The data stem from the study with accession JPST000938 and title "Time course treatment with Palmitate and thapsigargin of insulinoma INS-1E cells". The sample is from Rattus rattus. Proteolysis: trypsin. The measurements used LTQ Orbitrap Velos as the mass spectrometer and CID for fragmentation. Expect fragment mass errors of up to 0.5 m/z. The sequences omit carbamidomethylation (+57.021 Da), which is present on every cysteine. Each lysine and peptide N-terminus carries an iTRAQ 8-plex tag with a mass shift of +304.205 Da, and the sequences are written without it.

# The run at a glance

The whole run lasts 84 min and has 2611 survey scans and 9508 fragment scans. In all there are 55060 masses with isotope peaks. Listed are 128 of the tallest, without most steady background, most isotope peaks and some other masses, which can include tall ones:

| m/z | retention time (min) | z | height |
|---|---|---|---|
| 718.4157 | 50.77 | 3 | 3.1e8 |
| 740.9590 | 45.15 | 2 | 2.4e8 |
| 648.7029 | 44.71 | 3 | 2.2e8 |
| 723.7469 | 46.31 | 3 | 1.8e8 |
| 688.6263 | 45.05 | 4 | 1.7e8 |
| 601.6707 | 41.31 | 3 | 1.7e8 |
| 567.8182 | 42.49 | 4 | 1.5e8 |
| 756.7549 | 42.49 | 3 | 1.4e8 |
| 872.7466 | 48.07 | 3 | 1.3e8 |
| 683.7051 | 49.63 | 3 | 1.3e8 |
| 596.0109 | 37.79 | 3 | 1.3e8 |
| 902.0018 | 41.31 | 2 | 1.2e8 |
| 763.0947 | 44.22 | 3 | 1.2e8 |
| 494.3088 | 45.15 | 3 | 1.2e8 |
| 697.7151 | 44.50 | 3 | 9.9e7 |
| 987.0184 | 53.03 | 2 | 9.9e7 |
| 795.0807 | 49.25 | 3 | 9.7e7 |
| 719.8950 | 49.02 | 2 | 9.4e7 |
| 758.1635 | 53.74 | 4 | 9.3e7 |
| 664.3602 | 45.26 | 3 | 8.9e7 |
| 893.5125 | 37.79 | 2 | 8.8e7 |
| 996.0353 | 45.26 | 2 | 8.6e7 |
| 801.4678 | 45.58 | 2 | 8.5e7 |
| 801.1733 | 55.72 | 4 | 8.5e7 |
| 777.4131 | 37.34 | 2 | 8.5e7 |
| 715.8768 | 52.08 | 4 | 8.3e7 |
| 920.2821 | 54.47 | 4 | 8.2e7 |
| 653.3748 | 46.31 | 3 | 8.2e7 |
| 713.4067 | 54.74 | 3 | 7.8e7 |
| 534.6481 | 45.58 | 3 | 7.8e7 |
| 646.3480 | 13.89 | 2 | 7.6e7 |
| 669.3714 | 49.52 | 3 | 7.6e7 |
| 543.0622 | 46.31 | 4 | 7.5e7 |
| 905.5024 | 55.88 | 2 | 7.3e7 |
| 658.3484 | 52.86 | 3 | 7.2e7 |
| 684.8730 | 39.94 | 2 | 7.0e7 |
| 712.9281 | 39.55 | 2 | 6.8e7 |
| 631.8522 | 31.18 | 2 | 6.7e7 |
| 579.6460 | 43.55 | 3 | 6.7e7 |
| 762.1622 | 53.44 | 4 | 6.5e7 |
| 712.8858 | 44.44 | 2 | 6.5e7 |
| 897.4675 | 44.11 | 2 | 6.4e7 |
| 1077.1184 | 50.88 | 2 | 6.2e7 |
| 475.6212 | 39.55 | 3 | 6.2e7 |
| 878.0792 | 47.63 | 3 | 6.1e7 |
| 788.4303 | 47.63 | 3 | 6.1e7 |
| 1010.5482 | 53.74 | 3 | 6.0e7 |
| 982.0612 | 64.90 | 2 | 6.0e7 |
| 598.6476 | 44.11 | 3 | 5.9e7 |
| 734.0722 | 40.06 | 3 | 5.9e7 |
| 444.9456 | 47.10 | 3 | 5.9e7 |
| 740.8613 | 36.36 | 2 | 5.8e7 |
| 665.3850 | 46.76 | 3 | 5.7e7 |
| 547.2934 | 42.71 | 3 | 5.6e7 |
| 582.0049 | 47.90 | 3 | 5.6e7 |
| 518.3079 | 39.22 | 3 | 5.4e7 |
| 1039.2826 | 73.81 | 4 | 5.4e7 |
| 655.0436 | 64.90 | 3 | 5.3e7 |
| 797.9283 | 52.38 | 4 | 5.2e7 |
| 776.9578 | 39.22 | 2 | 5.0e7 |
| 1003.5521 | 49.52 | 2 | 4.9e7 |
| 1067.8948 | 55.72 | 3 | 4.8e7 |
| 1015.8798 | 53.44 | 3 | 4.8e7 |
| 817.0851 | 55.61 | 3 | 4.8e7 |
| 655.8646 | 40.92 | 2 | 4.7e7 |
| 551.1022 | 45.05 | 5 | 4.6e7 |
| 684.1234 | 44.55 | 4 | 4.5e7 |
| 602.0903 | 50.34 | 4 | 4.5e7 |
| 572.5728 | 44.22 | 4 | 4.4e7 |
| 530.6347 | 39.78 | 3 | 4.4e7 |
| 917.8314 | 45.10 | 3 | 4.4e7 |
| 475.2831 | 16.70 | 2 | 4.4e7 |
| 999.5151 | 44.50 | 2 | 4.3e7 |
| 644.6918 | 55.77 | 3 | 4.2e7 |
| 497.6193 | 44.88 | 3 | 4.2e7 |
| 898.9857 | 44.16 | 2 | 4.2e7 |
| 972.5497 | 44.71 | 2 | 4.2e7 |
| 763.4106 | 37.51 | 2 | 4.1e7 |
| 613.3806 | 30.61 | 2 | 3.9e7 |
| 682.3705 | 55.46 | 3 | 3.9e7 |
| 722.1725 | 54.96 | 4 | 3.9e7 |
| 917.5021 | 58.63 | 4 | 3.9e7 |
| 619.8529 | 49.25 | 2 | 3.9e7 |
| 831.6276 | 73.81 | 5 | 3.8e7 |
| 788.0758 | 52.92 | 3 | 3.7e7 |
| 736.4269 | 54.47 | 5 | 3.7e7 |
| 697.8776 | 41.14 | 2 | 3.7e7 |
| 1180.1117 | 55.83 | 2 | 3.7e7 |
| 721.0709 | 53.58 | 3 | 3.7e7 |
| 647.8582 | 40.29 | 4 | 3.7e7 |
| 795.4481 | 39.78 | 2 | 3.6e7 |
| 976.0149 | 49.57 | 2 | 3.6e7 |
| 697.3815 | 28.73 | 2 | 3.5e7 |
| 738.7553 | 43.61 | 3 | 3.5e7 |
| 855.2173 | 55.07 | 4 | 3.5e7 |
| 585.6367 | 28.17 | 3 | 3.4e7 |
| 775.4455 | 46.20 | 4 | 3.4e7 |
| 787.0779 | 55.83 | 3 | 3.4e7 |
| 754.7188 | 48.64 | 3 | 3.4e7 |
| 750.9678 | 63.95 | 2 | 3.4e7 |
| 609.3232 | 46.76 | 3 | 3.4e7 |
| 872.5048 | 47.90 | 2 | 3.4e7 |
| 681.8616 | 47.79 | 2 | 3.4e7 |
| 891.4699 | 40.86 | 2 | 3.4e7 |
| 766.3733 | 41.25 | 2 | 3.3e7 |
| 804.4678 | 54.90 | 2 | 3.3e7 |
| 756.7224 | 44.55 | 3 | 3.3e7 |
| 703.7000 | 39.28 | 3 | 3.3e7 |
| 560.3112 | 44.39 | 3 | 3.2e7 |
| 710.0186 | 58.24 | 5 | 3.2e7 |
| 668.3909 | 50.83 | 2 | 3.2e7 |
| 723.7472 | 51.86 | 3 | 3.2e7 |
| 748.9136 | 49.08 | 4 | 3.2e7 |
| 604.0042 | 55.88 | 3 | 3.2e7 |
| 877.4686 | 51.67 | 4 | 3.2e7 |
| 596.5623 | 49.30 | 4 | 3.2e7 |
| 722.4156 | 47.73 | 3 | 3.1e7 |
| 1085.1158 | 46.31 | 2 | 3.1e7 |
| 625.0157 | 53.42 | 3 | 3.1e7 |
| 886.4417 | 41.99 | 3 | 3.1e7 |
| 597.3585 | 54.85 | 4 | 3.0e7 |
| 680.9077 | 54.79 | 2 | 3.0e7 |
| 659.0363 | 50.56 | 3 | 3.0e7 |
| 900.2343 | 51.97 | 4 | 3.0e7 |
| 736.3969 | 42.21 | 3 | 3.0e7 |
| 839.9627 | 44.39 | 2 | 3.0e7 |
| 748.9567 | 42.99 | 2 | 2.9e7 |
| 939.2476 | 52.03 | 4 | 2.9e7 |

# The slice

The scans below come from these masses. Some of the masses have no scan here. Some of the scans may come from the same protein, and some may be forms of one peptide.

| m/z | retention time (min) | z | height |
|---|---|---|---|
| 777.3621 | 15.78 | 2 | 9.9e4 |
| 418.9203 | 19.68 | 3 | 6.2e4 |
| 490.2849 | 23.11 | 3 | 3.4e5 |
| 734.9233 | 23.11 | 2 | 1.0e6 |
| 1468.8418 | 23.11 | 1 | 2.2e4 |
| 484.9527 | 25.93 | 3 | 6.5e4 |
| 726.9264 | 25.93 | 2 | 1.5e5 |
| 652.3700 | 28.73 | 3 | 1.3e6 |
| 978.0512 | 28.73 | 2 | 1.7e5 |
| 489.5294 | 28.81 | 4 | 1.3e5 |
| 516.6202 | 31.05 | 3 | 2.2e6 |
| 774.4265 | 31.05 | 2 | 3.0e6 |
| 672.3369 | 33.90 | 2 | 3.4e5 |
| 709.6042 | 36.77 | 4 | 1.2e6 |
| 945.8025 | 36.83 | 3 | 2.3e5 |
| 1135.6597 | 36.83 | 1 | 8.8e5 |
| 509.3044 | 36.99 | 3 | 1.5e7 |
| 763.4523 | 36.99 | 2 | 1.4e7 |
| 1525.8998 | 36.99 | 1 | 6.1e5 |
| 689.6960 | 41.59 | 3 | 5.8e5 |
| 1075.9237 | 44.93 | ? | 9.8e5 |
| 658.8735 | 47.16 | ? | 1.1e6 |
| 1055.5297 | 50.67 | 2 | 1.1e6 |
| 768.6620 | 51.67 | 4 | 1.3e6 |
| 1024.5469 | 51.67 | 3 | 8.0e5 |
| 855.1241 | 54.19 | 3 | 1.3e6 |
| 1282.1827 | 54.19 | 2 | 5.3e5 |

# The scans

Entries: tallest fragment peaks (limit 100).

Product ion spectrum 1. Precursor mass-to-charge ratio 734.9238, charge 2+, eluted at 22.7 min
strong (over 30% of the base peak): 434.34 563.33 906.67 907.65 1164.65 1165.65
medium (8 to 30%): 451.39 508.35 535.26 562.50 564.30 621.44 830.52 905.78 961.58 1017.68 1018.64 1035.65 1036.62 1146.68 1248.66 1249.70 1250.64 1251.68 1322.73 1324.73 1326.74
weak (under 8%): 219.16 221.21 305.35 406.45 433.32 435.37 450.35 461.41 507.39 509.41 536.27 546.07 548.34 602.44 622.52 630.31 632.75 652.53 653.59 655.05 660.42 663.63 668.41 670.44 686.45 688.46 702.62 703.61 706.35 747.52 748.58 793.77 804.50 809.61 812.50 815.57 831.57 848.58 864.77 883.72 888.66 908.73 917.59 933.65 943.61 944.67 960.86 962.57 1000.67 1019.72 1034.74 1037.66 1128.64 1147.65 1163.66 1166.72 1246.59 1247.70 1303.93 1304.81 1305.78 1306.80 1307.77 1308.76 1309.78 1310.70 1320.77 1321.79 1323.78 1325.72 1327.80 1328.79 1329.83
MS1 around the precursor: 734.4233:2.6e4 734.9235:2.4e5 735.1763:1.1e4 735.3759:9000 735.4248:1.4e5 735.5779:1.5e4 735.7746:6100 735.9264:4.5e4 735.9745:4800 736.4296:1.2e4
Hits:
1) EEPSTLGK (99%)
Source protein: Marker of proliferation Ki-67 (Mki67, A0ABK0LEZ5, Rattus norvegicus)
Identified fragments: 451.39: y1 | 508.35: y2 | 621.44: y3 | 809.61: y5 | 906.67: y6 | 1035.65: y7 | 434.34: b1 | 563.33: b2 | 660.42: b3 | 747.52: b4 | 848.58: b5 | 961.58: b6 | 433.32: y1-H2O | 888.66: y6-H2O | 1017.68: y7-H2O | 830.52: b5-H2O | 943.61: b6-H2O | 1000.67: b7-H2O | 535.26: a2 | 435.37: b1 M+1 | 509.41: y2 M+1 | 564.30: b2 M+1 | 622.52: y3 M+1 | 831.57: b5-H2O M+1 | 907.65: y6 M+1 | 944.67: b6-H2O M+1 | 962.57: b6 M+1 | 1036.62: y7 M+1

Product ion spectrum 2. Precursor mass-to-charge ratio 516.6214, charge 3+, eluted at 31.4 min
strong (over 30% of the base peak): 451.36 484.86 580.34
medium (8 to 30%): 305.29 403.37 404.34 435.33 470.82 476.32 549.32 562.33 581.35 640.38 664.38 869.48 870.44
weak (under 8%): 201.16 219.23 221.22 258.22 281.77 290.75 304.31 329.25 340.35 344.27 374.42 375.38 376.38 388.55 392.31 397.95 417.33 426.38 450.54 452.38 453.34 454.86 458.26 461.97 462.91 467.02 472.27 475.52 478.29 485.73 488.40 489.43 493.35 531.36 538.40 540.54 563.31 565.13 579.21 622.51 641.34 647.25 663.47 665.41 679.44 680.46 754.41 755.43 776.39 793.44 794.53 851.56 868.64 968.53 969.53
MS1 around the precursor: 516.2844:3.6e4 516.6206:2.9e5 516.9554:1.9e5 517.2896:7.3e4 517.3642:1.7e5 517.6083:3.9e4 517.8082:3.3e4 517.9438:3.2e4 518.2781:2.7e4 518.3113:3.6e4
Hits:
1) STFNDVEK (99%)
Source protein: Activity-dependent neuroprotector homeobox protein (Adnp, Q9JKL8, Rattus norvegicus)
Identified fragments: 451.36: y1 | 580.34: y2 | 290.75: y2^2+ | 679.44: y3 | 340.35: y3^2+ | 794.53: y4 | 454.86: y5^2+ | 392.31: b1 | 640.38: b3 | 754.41: b4 | 869.48: b5 | 435.33: b5^2+ | 968.53: b6 | 484.86: b6^2+ | 549.32: b7^2+ | 562.33: y2-H2O | 426.38: b5-H2O^2+ | 452.38: y1 M+1 | 563.31: y2-H2O M+1 | 581.35: y2 M+1 | 641.34: b3 M+1 | 680.46: y3 M+1 | 755.43: b4 M+1 | 870.44: b5 M+1 | 969.53: b6 M+1

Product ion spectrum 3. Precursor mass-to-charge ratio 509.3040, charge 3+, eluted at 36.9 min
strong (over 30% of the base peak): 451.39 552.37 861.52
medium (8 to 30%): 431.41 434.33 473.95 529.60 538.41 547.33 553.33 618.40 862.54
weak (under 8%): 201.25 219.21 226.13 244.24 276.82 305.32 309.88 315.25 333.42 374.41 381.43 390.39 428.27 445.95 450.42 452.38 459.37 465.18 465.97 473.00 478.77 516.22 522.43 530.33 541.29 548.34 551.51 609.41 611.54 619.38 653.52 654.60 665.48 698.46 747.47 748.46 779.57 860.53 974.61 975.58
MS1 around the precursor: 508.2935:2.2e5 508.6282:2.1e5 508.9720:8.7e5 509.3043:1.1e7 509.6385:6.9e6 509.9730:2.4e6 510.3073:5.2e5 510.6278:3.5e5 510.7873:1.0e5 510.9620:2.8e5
Hits:
1) EIAENITK (99%)
Source protein: Arginine--tRNA ligase, cytoplasmic (Rars1, P40329, Rattus norvegicus)
Identified fragments: 451.39: y1 | 552.37: y2 | 276.82: y2^2+ | 665.48: y3 | 779.57: y4 | 434.33: b1 | 618.40: b3 | 747.47: b4 | 374.41: b4^2+ | 861.52: b5 | 431.41: b5^2+ | 974.61: b6 | 529.60: b7-H2O^2+ | 452.38: y1 M+1 | 553.33: y2 M+1 | 619.38: b3 M+1 | 748.46: b4 M+1 | 862.54: b5 M+1 | 975.58: b6 M+1

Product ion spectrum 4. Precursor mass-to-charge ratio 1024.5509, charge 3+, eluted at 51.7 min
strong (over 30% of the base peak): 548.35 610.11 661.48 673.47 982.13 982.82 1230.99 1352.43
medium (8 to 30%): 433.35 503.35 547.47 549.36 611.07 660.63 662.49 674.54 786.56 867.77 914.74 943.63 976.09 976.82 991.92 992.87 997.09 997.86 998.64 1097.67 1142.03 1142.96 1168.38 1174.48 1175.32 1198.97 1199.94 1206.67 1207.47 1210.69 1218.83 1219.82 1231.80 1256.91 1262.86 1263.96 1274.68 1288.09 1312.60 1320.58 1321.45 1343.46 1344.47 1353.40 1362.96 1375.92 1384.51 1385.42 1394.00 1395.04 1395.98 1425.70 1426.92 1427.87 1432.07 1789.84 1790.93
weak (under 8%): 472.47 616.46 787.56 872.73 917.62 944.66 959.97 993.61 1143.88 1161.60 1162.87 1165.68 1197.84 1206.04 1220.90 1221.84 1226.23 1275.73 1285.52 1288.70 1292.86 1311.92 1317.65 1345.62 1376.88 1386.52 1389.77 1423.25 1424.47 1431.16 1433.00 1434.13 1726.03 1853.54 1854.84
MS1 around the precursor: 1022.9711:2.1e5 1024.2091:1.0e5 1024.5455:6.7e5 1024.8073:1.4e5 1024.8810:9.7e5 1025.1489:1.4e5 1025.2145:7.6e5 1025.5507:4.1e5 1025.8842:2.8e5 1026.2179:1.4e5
Hits:
1) QDLPNAM(ox)AISEM(ox)TDKLGLQSLR (99%)
Source protein: ADP-ribosylation factor 4 (Arf4, P61751, Rattus norvegicus)
Identified fragments: 503.35: y4 | 616.46: y5 | 673.47: y6 | 786.56: y7 | 1218.83: y8 | 610.11: y8^2+ | 991.92: y15^2+ | 1262.86: y20^2+ | 1320.58: y21^2+ | 433.35: b1 | 548.35: b2 | 661.48: b3 | 943.63: b6 | 1161.60: b8 | 1274.68: b9 | 1285.52: b18^2+ | 982.82: y15-H2O^2+ | 549.36: b2 M+1 | 662.49: b3 M+1 | 674.54: y6 M+1 | 787.56: y7 M+1 | 944.66: b6 M+1 | 1219.82: y8 M+1 | 1275.73: b9 M+1

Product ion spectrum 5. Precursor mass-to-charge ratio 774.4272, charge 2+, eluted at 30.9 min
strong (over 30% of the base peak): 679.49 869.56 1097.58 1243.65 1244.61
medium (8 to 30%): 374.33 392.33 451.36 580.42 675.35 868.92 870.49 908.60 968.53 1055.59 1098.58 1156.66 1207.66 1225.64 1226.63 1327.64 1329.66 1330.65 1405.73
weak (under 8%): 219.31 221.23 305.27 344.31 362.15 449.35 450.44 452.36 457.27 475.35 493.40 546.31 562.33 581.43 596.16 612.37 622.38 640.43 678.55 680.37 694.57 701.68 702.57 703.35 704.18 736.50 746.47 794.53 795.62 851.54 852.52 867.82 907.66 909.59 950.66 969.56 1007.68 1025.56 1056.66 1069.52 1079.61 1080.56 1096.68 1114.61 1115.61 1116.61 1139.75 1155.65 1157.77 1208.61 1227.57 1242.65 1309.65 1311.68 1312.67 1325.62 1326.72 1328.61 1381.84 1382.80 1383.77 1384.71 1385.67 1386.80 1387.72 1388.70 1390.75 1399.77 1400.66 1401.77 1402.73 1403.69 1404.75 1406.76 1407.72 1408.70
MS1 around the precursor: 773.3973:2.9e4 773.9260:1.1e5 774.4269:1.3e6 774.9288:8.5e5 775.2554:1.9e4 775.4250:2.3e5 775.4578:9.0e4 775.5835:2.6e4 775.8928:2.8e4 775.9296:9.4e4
The same neutral mass as scan 2, in a different charge state. Shared peaks include that scan's b1, b3, b5, b6, y1, y2, y3 and y4.
Hits:
1) STFNDVEK (99%)
Source protein: Activity-dependent neuroprotector homeobox protein (Adnp, Q9JKL8, Rattus norvegicus)
Identified fragments: 451.36: y1 | 580.42: y2 | 679.49: y3 | 794.53: y4 | 908.60: y5 | 1055.59: y6 | 1156.66: y7 | 392.33: b1 | 493.40: b2 | 640.43: b3 | 869.56: b5 | 968.53: b6 | 1097.58: b7 | 562.33: y2-H2O | 475.35: b2-H2O | 622.38: b3-H2O | 736.50: b4-H2O | 851.54: b5-H2O | 852.52: b5-NH3 | 1079.61: b7-H2O | 612.37: a3 | 452.36: y1 M+1 | 581.43: y2 M+1 | 680.37: y3 M+1 | 795.62: y4 M+1 | 870.49: b5 M+1 | 909.59: y5 M+1 | 969.56: b6 M+1 | 1056.66: y6 M+1 | 1098.58: b7 M+1 | 1157.77: y7 M+1

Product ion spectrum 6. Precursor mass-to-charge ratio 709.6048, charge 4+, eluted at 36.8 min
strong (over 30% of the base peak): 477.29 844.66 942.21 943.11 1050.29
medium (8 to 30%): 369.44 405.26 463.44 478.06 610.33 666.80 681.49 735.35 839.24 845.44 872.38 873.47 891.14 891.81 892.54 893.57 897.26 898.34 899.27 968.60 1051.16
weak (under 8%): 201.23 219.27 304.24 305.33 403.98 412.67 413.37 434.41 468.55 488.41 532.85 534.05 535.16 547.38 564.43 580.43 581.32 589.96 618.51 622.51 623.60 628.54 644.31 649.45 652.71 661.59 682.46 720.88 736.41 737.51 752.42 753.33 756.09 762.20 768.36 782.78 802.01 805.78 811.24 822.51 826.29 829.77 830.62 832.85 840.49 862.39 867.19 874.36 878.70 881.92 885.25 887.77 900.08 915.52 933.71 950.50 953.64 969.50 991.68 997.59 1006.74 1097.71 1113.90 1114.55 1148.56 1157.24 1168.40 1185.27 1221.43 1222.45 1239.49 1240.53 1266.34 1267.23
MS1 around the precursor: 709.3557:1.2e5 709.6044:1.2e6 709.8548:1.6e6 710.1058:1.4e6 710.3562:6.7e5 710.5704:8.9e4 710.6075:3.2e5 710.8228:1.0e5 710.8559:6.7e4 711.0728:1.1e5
Hits:
1) KSEPQFDRAAEESW(diox)ETER (90%)
Source protein: Marker of proliferation Ki-67 (Mki67, A0ABK0LEZ5, Rattus norvegicus)
Identified fragments: 304.24: y2 | 405.26: y3 | 752.42: y5 | 839.24: y6 | 968.60: y7 | 1168.40: y9 | 1239.49: y10 | 893.57: y14^2+ | 942.21: y15^2+ | 1050.29: y17^2+ | 369.44: b1^2+ | 953.64: b3 | 477.29: b3^2+ | 844.66: b16^3+ | 735.35: y5-NH3 | 736.41: y5-NH3 M+1 | 969.50: y7 M+1 | 1240.53: y10 M+1

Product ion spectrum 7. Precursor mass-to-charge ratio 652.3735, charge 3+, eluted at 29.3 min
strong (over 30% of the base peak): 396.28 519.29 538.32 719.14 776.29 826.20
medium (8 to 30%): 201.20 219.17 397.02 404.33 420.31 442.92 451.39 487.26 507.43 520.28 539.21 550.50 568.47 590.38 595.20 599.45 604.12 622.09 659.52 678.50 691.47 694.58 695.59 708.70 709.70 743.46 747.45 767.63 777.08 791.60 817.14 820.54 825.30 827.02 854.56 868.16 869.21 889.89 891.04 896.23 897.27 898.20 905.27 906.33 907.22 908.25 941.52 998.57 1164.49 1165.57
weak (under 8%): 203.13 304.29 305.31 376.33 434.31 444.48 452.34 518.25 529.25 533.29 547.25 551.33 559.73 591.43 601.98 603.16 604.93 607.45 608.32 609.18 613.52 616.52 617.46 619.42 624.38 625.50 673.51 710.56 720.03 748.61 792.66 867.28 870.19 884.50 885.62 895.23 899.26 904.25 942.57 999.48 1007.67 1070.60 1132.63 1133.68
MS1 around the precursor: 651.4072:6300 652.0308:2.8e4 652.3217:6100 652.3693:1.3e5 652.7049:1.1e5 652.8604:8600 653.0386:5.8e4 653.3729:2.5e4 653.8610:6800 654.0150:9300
Hits:
1) VDATEQTDLAKR (99%)
Source protein: Protein disulfide-isomerase A4 (Pdia4, P38659, Rattus norvegicus)
Identified fragments: 607.45: y2 | 678.50: y3 | 791.60: y4 | 396.28: y4^2+ | 1007.67: y6 | 568.47: y7^2+ | 719.14: y10^2+ | 776.29: y11^2+ | 404.33: b1 | 519.29: b2 | 691.47: b4 | 820.54: b5 | 1164.49: b8 | 891.04: b11^2+ | 376.33: a1 | 590.38: b3 or y2-NH3 | 520.28: b2 M+1 | 792.66: y4 M+1 | 1165.57: b8 M+1

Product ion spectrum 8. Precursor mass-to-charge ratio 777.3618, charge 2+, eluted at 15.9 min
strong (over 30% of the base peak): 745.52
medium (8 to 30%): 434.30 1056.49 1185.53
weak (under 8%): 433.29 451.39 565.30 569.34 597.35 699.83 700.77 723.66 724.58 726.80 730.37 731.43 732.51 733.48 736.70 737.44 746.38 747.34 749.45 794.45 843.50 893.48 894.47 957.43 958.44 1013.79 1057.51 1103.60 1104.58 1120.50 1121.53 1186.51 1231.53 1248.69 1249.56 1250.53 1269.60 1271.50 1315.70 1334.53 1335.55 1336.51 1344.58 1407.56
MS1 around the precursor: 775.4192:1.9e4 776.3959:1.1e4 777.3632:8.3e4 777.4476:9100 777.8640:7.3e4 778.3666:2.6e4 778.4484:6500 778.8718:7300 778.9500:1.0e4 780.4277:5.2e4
Hits:
1) EYYTQNM(ox)ER (90%)
Source protein: Pre-mRNA-splicing factor RBM22 (Rbm22, Q4V7D7, Rattus norvegicus)
Identified fragments: 794.45: y6 | 957.43: y7 | 1120.50: y8 | 434.30: b1 | 597.35: b2 | 732.51: a3 | 958.44: y7 M+1 | 1121.53: y8 M+1

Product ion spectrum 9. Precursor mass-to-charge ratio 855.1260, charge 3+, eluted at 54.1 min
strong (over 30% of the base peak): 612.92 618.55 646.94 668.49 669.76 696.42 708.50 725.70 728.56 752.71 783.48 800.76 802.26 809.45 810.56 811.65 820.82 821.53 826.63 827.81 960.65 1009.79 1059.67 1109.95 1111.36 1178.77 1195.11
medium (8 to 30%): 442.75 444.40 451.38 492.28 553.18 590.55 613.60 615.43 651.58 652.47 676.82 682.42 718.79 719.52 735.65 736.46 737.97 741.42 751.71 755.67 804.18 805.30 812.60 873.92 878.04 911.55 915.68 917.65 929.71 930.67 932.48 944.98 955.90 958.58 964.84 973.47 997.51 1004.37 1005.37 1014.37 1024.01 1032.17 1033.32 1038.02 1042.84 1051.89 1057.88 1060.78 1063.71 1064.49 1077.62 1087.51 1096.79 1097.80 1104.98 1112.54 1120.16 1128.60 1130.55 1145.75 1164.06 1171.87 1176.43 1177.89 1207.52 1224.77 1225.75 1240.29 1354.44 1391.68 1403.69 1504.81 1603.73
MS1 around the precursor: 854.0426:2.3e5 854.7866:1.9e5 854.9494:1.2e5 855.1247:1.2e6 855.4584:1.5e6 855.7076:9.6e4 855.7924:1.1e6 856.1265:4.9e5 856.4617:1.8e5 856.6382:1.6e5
Hits:
1) EGIQAEFVGGVLVCNNQVAVR (90%)
Source protein: Cleavage and polyadenylation specificity factor subunit 2 (Cpsf2, A0A0G2KA08, Rattus norvegicus)
Identified fragments: 444.40: y4 | 800.76: y7 | 960.65: y8 | 1059.67: y9 | 932.48: b6 | 1178.77: b8 | 646.94: b10^2+ | 1391.68: b11 | 696.42: b11^2+ | 1504.81: b12 | 1145.75: b19^2+ | 1195.11: b20^2+ | 668.49: y6-H2O | 915.68: b6-NH3

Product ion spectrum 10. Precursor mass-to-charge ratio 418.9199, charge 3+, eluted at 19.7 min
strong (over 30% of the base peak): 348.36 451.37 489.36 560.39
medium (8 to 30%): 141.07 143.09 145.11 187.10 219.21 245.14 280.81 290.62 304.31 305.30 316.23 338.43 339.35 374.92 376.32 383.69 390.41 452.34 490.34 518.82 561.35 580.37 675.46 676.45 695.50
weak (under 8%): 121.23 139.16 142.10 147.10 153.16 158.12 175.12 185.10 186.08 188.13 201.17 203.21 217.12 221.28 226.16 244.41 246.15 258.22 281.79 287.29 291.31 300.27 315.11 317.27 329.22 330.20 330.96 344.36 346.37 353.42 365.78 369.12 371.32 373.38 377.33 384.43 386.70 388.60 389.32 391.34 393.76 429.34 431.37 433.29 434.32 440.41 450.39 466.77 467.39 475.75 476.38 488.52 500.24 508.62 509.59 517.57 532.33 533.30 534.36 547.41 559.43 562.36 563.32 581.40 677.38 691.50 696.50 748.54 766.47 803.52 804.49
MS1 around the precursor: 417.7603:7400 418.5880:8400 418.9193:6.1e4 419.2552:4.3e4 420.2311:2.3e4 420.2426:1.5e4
Hits: no peptide assigned

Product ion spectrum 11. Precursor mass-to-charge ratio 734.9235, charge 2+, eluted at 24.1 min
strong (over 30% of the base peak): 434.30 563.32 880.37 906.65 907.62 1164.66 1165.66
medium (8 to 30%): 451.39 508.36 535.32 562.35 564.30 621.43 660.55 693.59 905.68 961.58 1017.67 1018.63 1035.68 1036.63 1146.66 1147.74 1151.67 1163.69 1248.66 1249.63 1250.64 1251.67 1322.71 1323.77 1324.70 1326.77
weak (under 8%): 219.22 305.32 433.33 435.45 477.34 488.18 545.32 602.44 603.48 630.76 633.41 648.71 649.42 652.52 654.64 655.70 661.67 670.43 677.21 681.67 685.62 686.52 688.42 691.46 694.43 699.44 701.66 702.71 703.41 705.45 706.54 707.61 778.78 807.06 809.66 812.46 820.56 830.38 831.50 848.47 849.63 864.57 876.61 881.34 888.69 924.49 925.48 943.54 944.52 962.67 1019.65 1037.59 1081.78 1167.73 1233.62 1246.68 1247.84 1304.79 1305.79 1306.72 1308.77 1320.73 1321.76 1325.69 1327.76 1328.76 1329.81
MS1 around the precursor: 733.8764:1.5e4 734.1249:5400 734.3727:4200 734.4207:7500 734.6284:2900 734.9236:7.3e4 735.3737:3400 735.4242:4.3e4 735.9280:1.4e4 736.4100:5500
The same precursor as scan 1. Shared peaks include that scan's b5, b6, y1, y2, y3, y5, y6 and y7.
Hits:
1) EEPSTLGK (98%)
Source protein: Marker of proliferation Ki-67 (Mki67, A0ABK0LEZ5, Rattus norvegicus)
Identified fragments: 451.39: y1 | 508.36: y2 | 621.43: y3 | 809.66: y5 | 906.65: y6 | 1035.68: y7 | 434.30: b1 | 563.32: b2 | 660.55: b3 | 848.47: b5 | 961.58: b6 | 433.33: y1-H2O | 603.48: y3-H2O | 888.69: y6-H2O | 1017.67: y7-H2O | 545.32: b2-H2O | 943.54: b6-H2O | 535.32: a2 | 435.45: b1 M+1 | 564.30: b2 M+1 | 661.67: b3 M+1 | 849.63: b5 M+1 | 907.62: y6 M+1 | 944.52: b6-H2O M+1 | 962.67: b6 M+1

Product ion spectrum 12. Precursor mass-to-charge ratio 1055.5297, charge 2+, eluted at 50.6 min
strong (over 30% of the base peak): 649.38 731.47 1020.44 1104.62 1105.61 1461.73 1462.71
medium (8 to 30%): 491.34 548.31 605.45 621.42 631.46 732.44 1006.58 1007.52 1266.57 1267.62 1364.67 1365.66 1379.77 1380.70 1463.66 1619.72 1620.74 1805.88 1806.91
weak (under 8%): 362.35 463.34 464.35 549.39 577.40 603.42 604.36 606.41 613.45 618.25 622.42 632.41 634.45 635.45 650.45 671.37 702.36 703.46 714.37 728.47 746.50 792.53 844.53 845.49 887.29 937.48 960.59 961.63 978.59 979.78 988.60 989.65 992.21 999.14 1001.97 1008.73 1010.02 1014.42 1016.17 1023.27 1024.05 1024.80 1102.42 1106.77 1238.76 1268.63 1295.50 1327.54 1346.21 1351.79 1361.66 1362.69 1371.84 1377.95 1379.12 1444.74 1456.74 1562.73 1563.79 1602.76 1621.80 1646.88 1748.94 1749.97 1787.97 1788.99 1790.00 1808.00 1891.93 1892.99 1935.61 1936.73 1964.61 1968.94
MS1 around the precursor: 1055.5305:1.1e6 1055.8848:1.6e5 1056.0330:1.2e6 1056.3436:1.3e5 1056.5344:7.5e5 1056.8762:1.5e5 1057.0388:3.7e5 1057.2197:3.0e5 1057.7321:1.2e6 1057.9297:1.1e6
Hits:
1) GEGTPPYPYLPGICER (99%)
Source protein: Anaphase-promoting complex subunit 1 (Anapc1, A6HQ36, Rattus norvegicus)
Identified fragments: 577.40: y4 | 844.53: y7 | 1007.52: y8 | 1104.62: y9 | 1267.62: y10 | 1364.67: y11 | 1461.73: y12 | 1562.73: y13 | 1619.72: y14 | 1748.94: y15 | 362.35: b1 | 491.34: b2 | 548.31: b3 | 649.38: b4 | 746.50: b5 | 1006.58: b7 | 1266.57: b9 | 1379.77: b10 | 1646.88: b13 | 1806.91: b14 | 714.37: y6-NH3 | 1444.74: y12-NH3 | 1602.76: y14-NH3 | 631.46: b4-H2O | 728.47: b5-H2O | 988.60: b7-H2O | 1361.66: b10-H2O | 1788.99: b14-H2O | 463.34: a2 | 621.42: a4 | 978.59: a7 | 1351.79: a10 | 731.47: y6 or y12^2+ | 549.39: b3 M+1 | 632.41: b4-H2O M+1 | 650.45: b4 M+1 | 845.49: y7 M+1 | 989.65: b7-H2O M+1 | 1105.61: y9 M+1 | 1268.63: y10 M+1 | 1362.69: b10-H2O M+1 | 1380.70: b10 M+1 | 1462.71: y12 M+1 | 1563.79: y13 M+1 | 1749.97: y15 M+1 | 1790.00: b14-H2O M+1 | 1808.00: b14 M+1

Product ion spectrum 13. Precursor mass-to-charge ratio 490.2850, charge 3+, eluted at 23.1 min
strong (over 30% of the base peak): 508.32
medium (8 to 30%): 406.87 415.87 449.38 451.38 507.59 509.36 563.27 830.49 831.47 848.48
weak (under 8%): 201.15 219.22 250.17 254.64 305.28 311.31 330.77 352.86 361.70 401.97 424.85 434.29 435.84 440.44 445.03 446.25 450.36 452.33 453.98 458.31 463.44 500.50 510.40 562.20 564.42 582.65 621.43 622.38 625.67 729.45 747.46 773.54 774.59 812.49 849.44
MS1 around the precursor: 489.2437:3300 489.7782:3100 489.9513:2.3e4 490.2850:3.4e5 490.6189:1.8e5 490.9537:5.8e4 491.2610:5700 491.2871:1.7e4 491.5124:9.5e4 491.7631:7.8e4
The same neutral mass as scan 1, in a different charge state and at about the same time. Recurring here: that scan's b1, b2, b4, b5, y1, y2 and y3.
Hits:
1) EEPSTLGK (99%)
Source protein: Marker of proliferation Ki-67 (Mki67, A0ABK0LEZ5, Rattus norvegicus)
Identified fragments: 451.38: y1 | 508.32: y2 | 621.43: y3 | 311.31: y3^2+ | 361.70: y4^2+ | 453.98: y6^2+ | 434.29: b1 | 563.27: b2 | 747.46: b4 | 848.48: b5 | 424.85: b5^2+ | 352.86: y4-H2O^2+ | 830.49: b5-H2O | 415.87: b5-H2O^2+ | 452.33: y1 M+1 | 509.36: y2 M+1 | 564.42: b2 M+1 | 622.38: y3 M+1 | 831.47: b5-H2O M+1 | 849.44: b5 M+1

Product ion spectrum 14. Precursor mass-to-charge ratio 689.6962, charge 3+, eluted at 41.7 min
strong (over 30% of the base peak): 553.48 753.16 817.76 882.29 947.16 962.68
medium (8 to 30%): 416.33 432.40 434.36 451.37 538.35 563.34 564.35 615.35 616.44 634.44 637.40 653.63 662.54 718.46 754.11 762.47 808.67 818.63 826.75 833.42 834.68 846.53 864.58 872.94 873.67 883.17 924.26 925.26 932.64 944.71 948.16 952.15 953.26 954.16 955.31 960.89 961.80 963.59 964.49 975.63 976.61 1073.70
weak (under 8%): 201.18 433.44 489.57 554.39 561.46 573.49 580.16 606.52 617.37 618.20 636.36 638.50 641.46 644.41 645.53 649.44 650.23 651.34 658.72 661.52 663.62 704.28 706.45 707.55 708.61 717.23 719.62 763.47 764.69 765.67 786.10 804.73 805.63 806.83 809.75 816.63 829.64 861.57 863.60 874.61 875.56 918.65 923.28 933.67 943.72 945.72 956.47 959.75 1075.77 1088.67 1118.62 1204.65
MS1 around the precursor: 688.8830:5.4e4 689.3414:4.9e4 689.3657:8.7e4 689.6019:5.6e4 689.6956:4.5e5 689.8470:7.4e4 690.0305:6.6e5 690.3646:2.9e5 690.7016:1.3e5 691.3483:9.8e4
Hits:
1) EEAQAEIEQYRLQR (99%)
Source protein: V-type proton ATPase subunit G (Atp6v1g1, B2GUV5, Rattus norvegicus)
Identified fragments: 416.33: y3 | 863.60: y6 | 432.40: y6^2+ | 553.48: y8^2+ | 653.63: y10^2+ | 753.16: y12^2+ | 817.76: y13^2+ | 434.36: b1 | 563.34: b2 | 634.44: b3 | 762.47: b4 | 833.42: b5 | 962.68: b6 | 1075.77: b7 | 538.35: b7^2+ | 1204.65: b8 | 826.75: b11^2+ | 947.16: b13^2+ | 718.46: y5-NH3 | 846.53: y6-NH3 | 1088.67: y8-NH3 | 808.67: y13-H2O^2+ | 616.44: b3-H2O | 564.35: b2 M+1 | 617.37: b3-H2O M+1 | 719.62: y5-NH3 M+1 | 763.47: b4 M+1 | 963.59: b6 M+1

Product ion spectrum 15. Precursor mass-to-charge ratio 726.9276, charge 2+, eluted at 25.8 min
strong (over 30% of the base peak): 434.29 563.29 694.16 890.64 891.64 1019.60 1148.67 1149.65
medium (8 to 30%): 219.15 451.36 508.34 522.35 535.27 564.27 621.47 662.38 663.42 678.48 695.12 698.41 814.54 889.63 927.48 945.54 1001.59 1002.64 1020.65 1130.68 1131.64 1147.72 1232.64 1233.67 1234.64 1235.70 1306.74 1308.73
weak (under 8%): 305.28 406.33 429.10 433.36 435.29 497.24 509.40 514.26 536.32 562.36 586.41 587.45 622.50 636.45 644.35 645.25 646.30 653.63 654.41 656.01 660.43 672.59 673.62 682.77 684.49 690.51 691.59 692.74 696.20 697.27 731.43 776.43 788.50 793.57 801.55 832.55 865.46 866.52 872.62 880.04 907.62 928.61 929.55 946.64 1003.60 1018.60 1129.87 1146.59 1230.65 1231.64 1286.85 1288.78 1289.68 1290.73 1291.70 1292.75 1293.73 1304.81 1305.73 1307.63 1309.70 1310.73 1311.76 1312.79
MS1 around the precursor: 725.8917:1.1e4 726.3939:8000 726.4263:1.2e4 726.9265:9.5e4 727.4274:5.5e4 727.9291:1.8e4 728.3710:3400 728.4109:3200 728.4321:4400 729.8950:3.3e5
Hits:
1) EEPATLGK (99%)
Source protein: Marker of proliferation Ki-67 (Mki67, A0ABK0LEZ5, Rattus norvegicus)
Identified fragments: 451.36: y1 | 508.34: y2 | 621.47: y3 | 793.57: y5 | 890.64: y6 | 1019.60: y7 | 434.29: b1 | 563.29: b2 | 660.43: b3 | 731.43: b4 | 832.55: b5 | 945.54: b6 | 433.36: y1-H2O | 872.62: y6-H2O | 1001.59: y7-H2O | 814.54: b5-H2O | 927.48: b6-H2O | 406.33: a1 | 535.27: a2 | 1002.64: b7 or y7-NH3 | 435.29: b1 M+1 | 509.40: y2 M+1 | 564.27: b2 M+1 | 622.50: y3 M+1 | 891.64: y6 M+1 | 928.61: b6-H2O M+1 | 946.64: b6 M+1 | 1020.65: y7 M+1

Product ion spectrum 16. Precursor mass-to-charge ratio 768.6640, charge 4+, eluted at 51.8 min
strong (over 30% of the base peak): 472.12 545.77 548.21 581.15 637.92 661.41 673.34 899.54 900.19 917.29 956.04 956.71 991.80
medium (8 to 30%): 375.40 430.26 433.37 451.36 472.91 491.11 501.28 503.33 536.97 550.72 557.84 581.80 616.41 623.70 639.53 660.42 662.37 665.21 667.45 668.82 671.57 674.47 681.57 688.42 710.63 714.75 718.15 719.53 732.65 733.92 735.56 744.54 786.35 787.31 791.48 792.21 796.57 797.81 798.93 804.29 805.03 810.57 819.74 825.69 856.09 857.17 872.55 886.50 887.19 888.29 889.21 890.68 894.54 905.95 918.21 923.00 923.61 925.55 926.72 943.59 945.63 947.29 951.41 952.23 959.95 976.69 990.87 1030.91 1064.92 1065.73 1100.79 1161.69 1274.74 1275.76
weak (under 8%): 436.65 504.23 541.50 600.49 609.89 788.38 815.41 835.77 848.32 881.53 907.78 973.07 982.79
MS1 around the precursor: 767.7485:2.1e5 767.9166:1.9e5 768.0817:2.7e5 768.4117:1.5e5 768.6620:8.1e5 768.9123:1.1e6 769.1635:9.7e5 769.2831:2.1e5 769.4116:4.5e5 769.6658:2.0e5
The same neutral mass as scan 4, at another charge and at about the same time. Recurring here: that scan's b6, b8, b9, y4, y5, y6, y8^2+ and y15^2+.
Hits:
1) QDLPNAM(ox)AISEM(ox)TDKLGLQSLR (99%)
Source protein: ADP-ribosylation factor 4 (Arf4, P61751, Rattus norvegicus)
Identified fragments: 375.40: y3 | 503.33: y4 | 616.41: y5 | 673.34: y6 | 609.89: y8^2+ | 718.15: y10^2+ | 791.48: y11^2+ | 856.09: y12^2+ | 899.54: y13^2+ | 956.04: y14^2+ | 991.80: y15^2+ | 1100.79: y17^2+ | 433.37: b1 | 548.21: b2 | 661.41: b3 | 872.55: b5 | 943.59: b6 | 1161.69: b8 | 1274.74: b9 | 982.79: y15-H2O^2+ | 925.55: b6-H2O | 637.92: y14^3+ or b9^2+ | 662.37: b3 M+1 | 674.47: y6 M+1 | 1275.76: b9 M+1

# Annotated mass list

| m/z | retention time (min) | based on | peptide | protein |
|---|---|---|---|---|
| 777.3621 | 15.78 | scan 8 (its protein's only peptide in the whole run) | EYYTQNM(ox)ER | Rbm22 (rests on one peptide) |
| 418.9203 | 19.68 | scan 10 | unknown | - |
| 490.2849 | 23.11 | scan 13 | EEPSTLGK | Mki67 |
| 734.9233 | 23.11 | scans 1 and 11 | EEPSTLGK | Mki67 |
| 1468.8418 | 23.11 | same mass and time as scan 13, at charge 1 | EEPSTLGK | Mki67 |
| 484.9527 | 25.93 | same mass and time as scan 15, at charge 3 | EEPATLGK | Mki67 |
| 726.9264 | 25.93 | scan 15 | EEPATLGK | Mki67 |
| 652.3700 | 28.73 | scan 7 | VDATEQTDLAKR | Pdia4 |
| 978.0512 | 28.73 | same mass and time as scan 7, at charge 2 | VDATEQTDLAKR | Pdia4 |
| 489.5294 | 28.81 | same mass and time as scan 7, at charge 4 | VDATEQTDLAKR | Pdia4 |
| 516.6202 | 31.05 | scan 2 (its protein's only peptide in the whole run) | STFNDVEK | Adnp (rests on one peptide) |
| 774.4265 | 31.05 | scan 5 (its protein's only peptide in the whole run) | STFNDVEK | Adnp (rests on one peptide) |
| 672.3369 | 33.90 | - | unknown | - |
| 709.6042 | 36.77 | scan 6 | KSEPQFDRAAEESW(diox)ETER | Mki67 |
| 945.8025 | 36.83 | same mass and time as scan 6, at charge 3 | KSEPQFDRAAEESW(diox)ETER | Mki67 |
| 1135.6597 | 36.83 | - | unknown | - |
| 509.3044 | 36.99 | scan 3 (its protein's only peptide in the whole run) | EIAENITK | Rars1 (rests on one peptide) |
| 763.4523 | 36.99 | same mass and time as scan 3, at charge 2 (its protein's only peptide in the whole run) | EIAENITK | Rars1 (rests on one peptide) |
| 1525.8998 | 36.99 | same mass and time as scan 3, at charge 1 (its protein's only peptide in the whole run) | EIAENITK | Rars1 (rests on one peptide) |
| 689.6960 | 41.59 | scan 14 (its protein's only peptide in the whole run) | EEAQAEIEQYRLQR | Atp6v1g1 (rests on one peptide) |
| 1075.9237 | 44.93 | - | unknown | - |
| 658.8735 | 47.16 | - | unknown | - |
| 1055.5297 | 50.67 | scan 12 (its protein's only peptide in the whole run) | GEGTPPYPYLPGICER | Anapc1 (rests on one peptide) |
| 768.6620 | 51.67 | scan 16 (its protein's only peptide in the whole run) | QDLPNAM(ox)AISEM(ox)TDKLGLQSLR | Arf4 (rests on one peptide) |
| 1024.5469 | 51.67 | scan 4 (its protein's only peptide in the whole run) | QDLPNAM(ox)AISEM(ox)TDKLGLQSLR | Arf4 (rests on one peptide) |
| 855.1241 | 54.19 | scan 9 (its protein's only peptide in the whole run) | EGIQAEFVGGVLVCNNQVAVR | Cpsf2 (rests on one peptide) |
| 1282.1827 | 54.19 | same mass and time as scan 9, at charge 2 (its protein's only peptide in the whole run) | EGIQAEFVGGVLVCNNQVAVR | Cpsf2 (rests on one peptide) |

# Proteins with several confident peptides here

- Scans 1, 6, 11, 13 and 15: 3 peptides of Marker of proliferation Ki-67 (Mki67, A0ABK0LEZ5, Rattus norvegicus). These scans cover residues 248-265, 1143-1150 and 1264-1271 of its 2999 residues.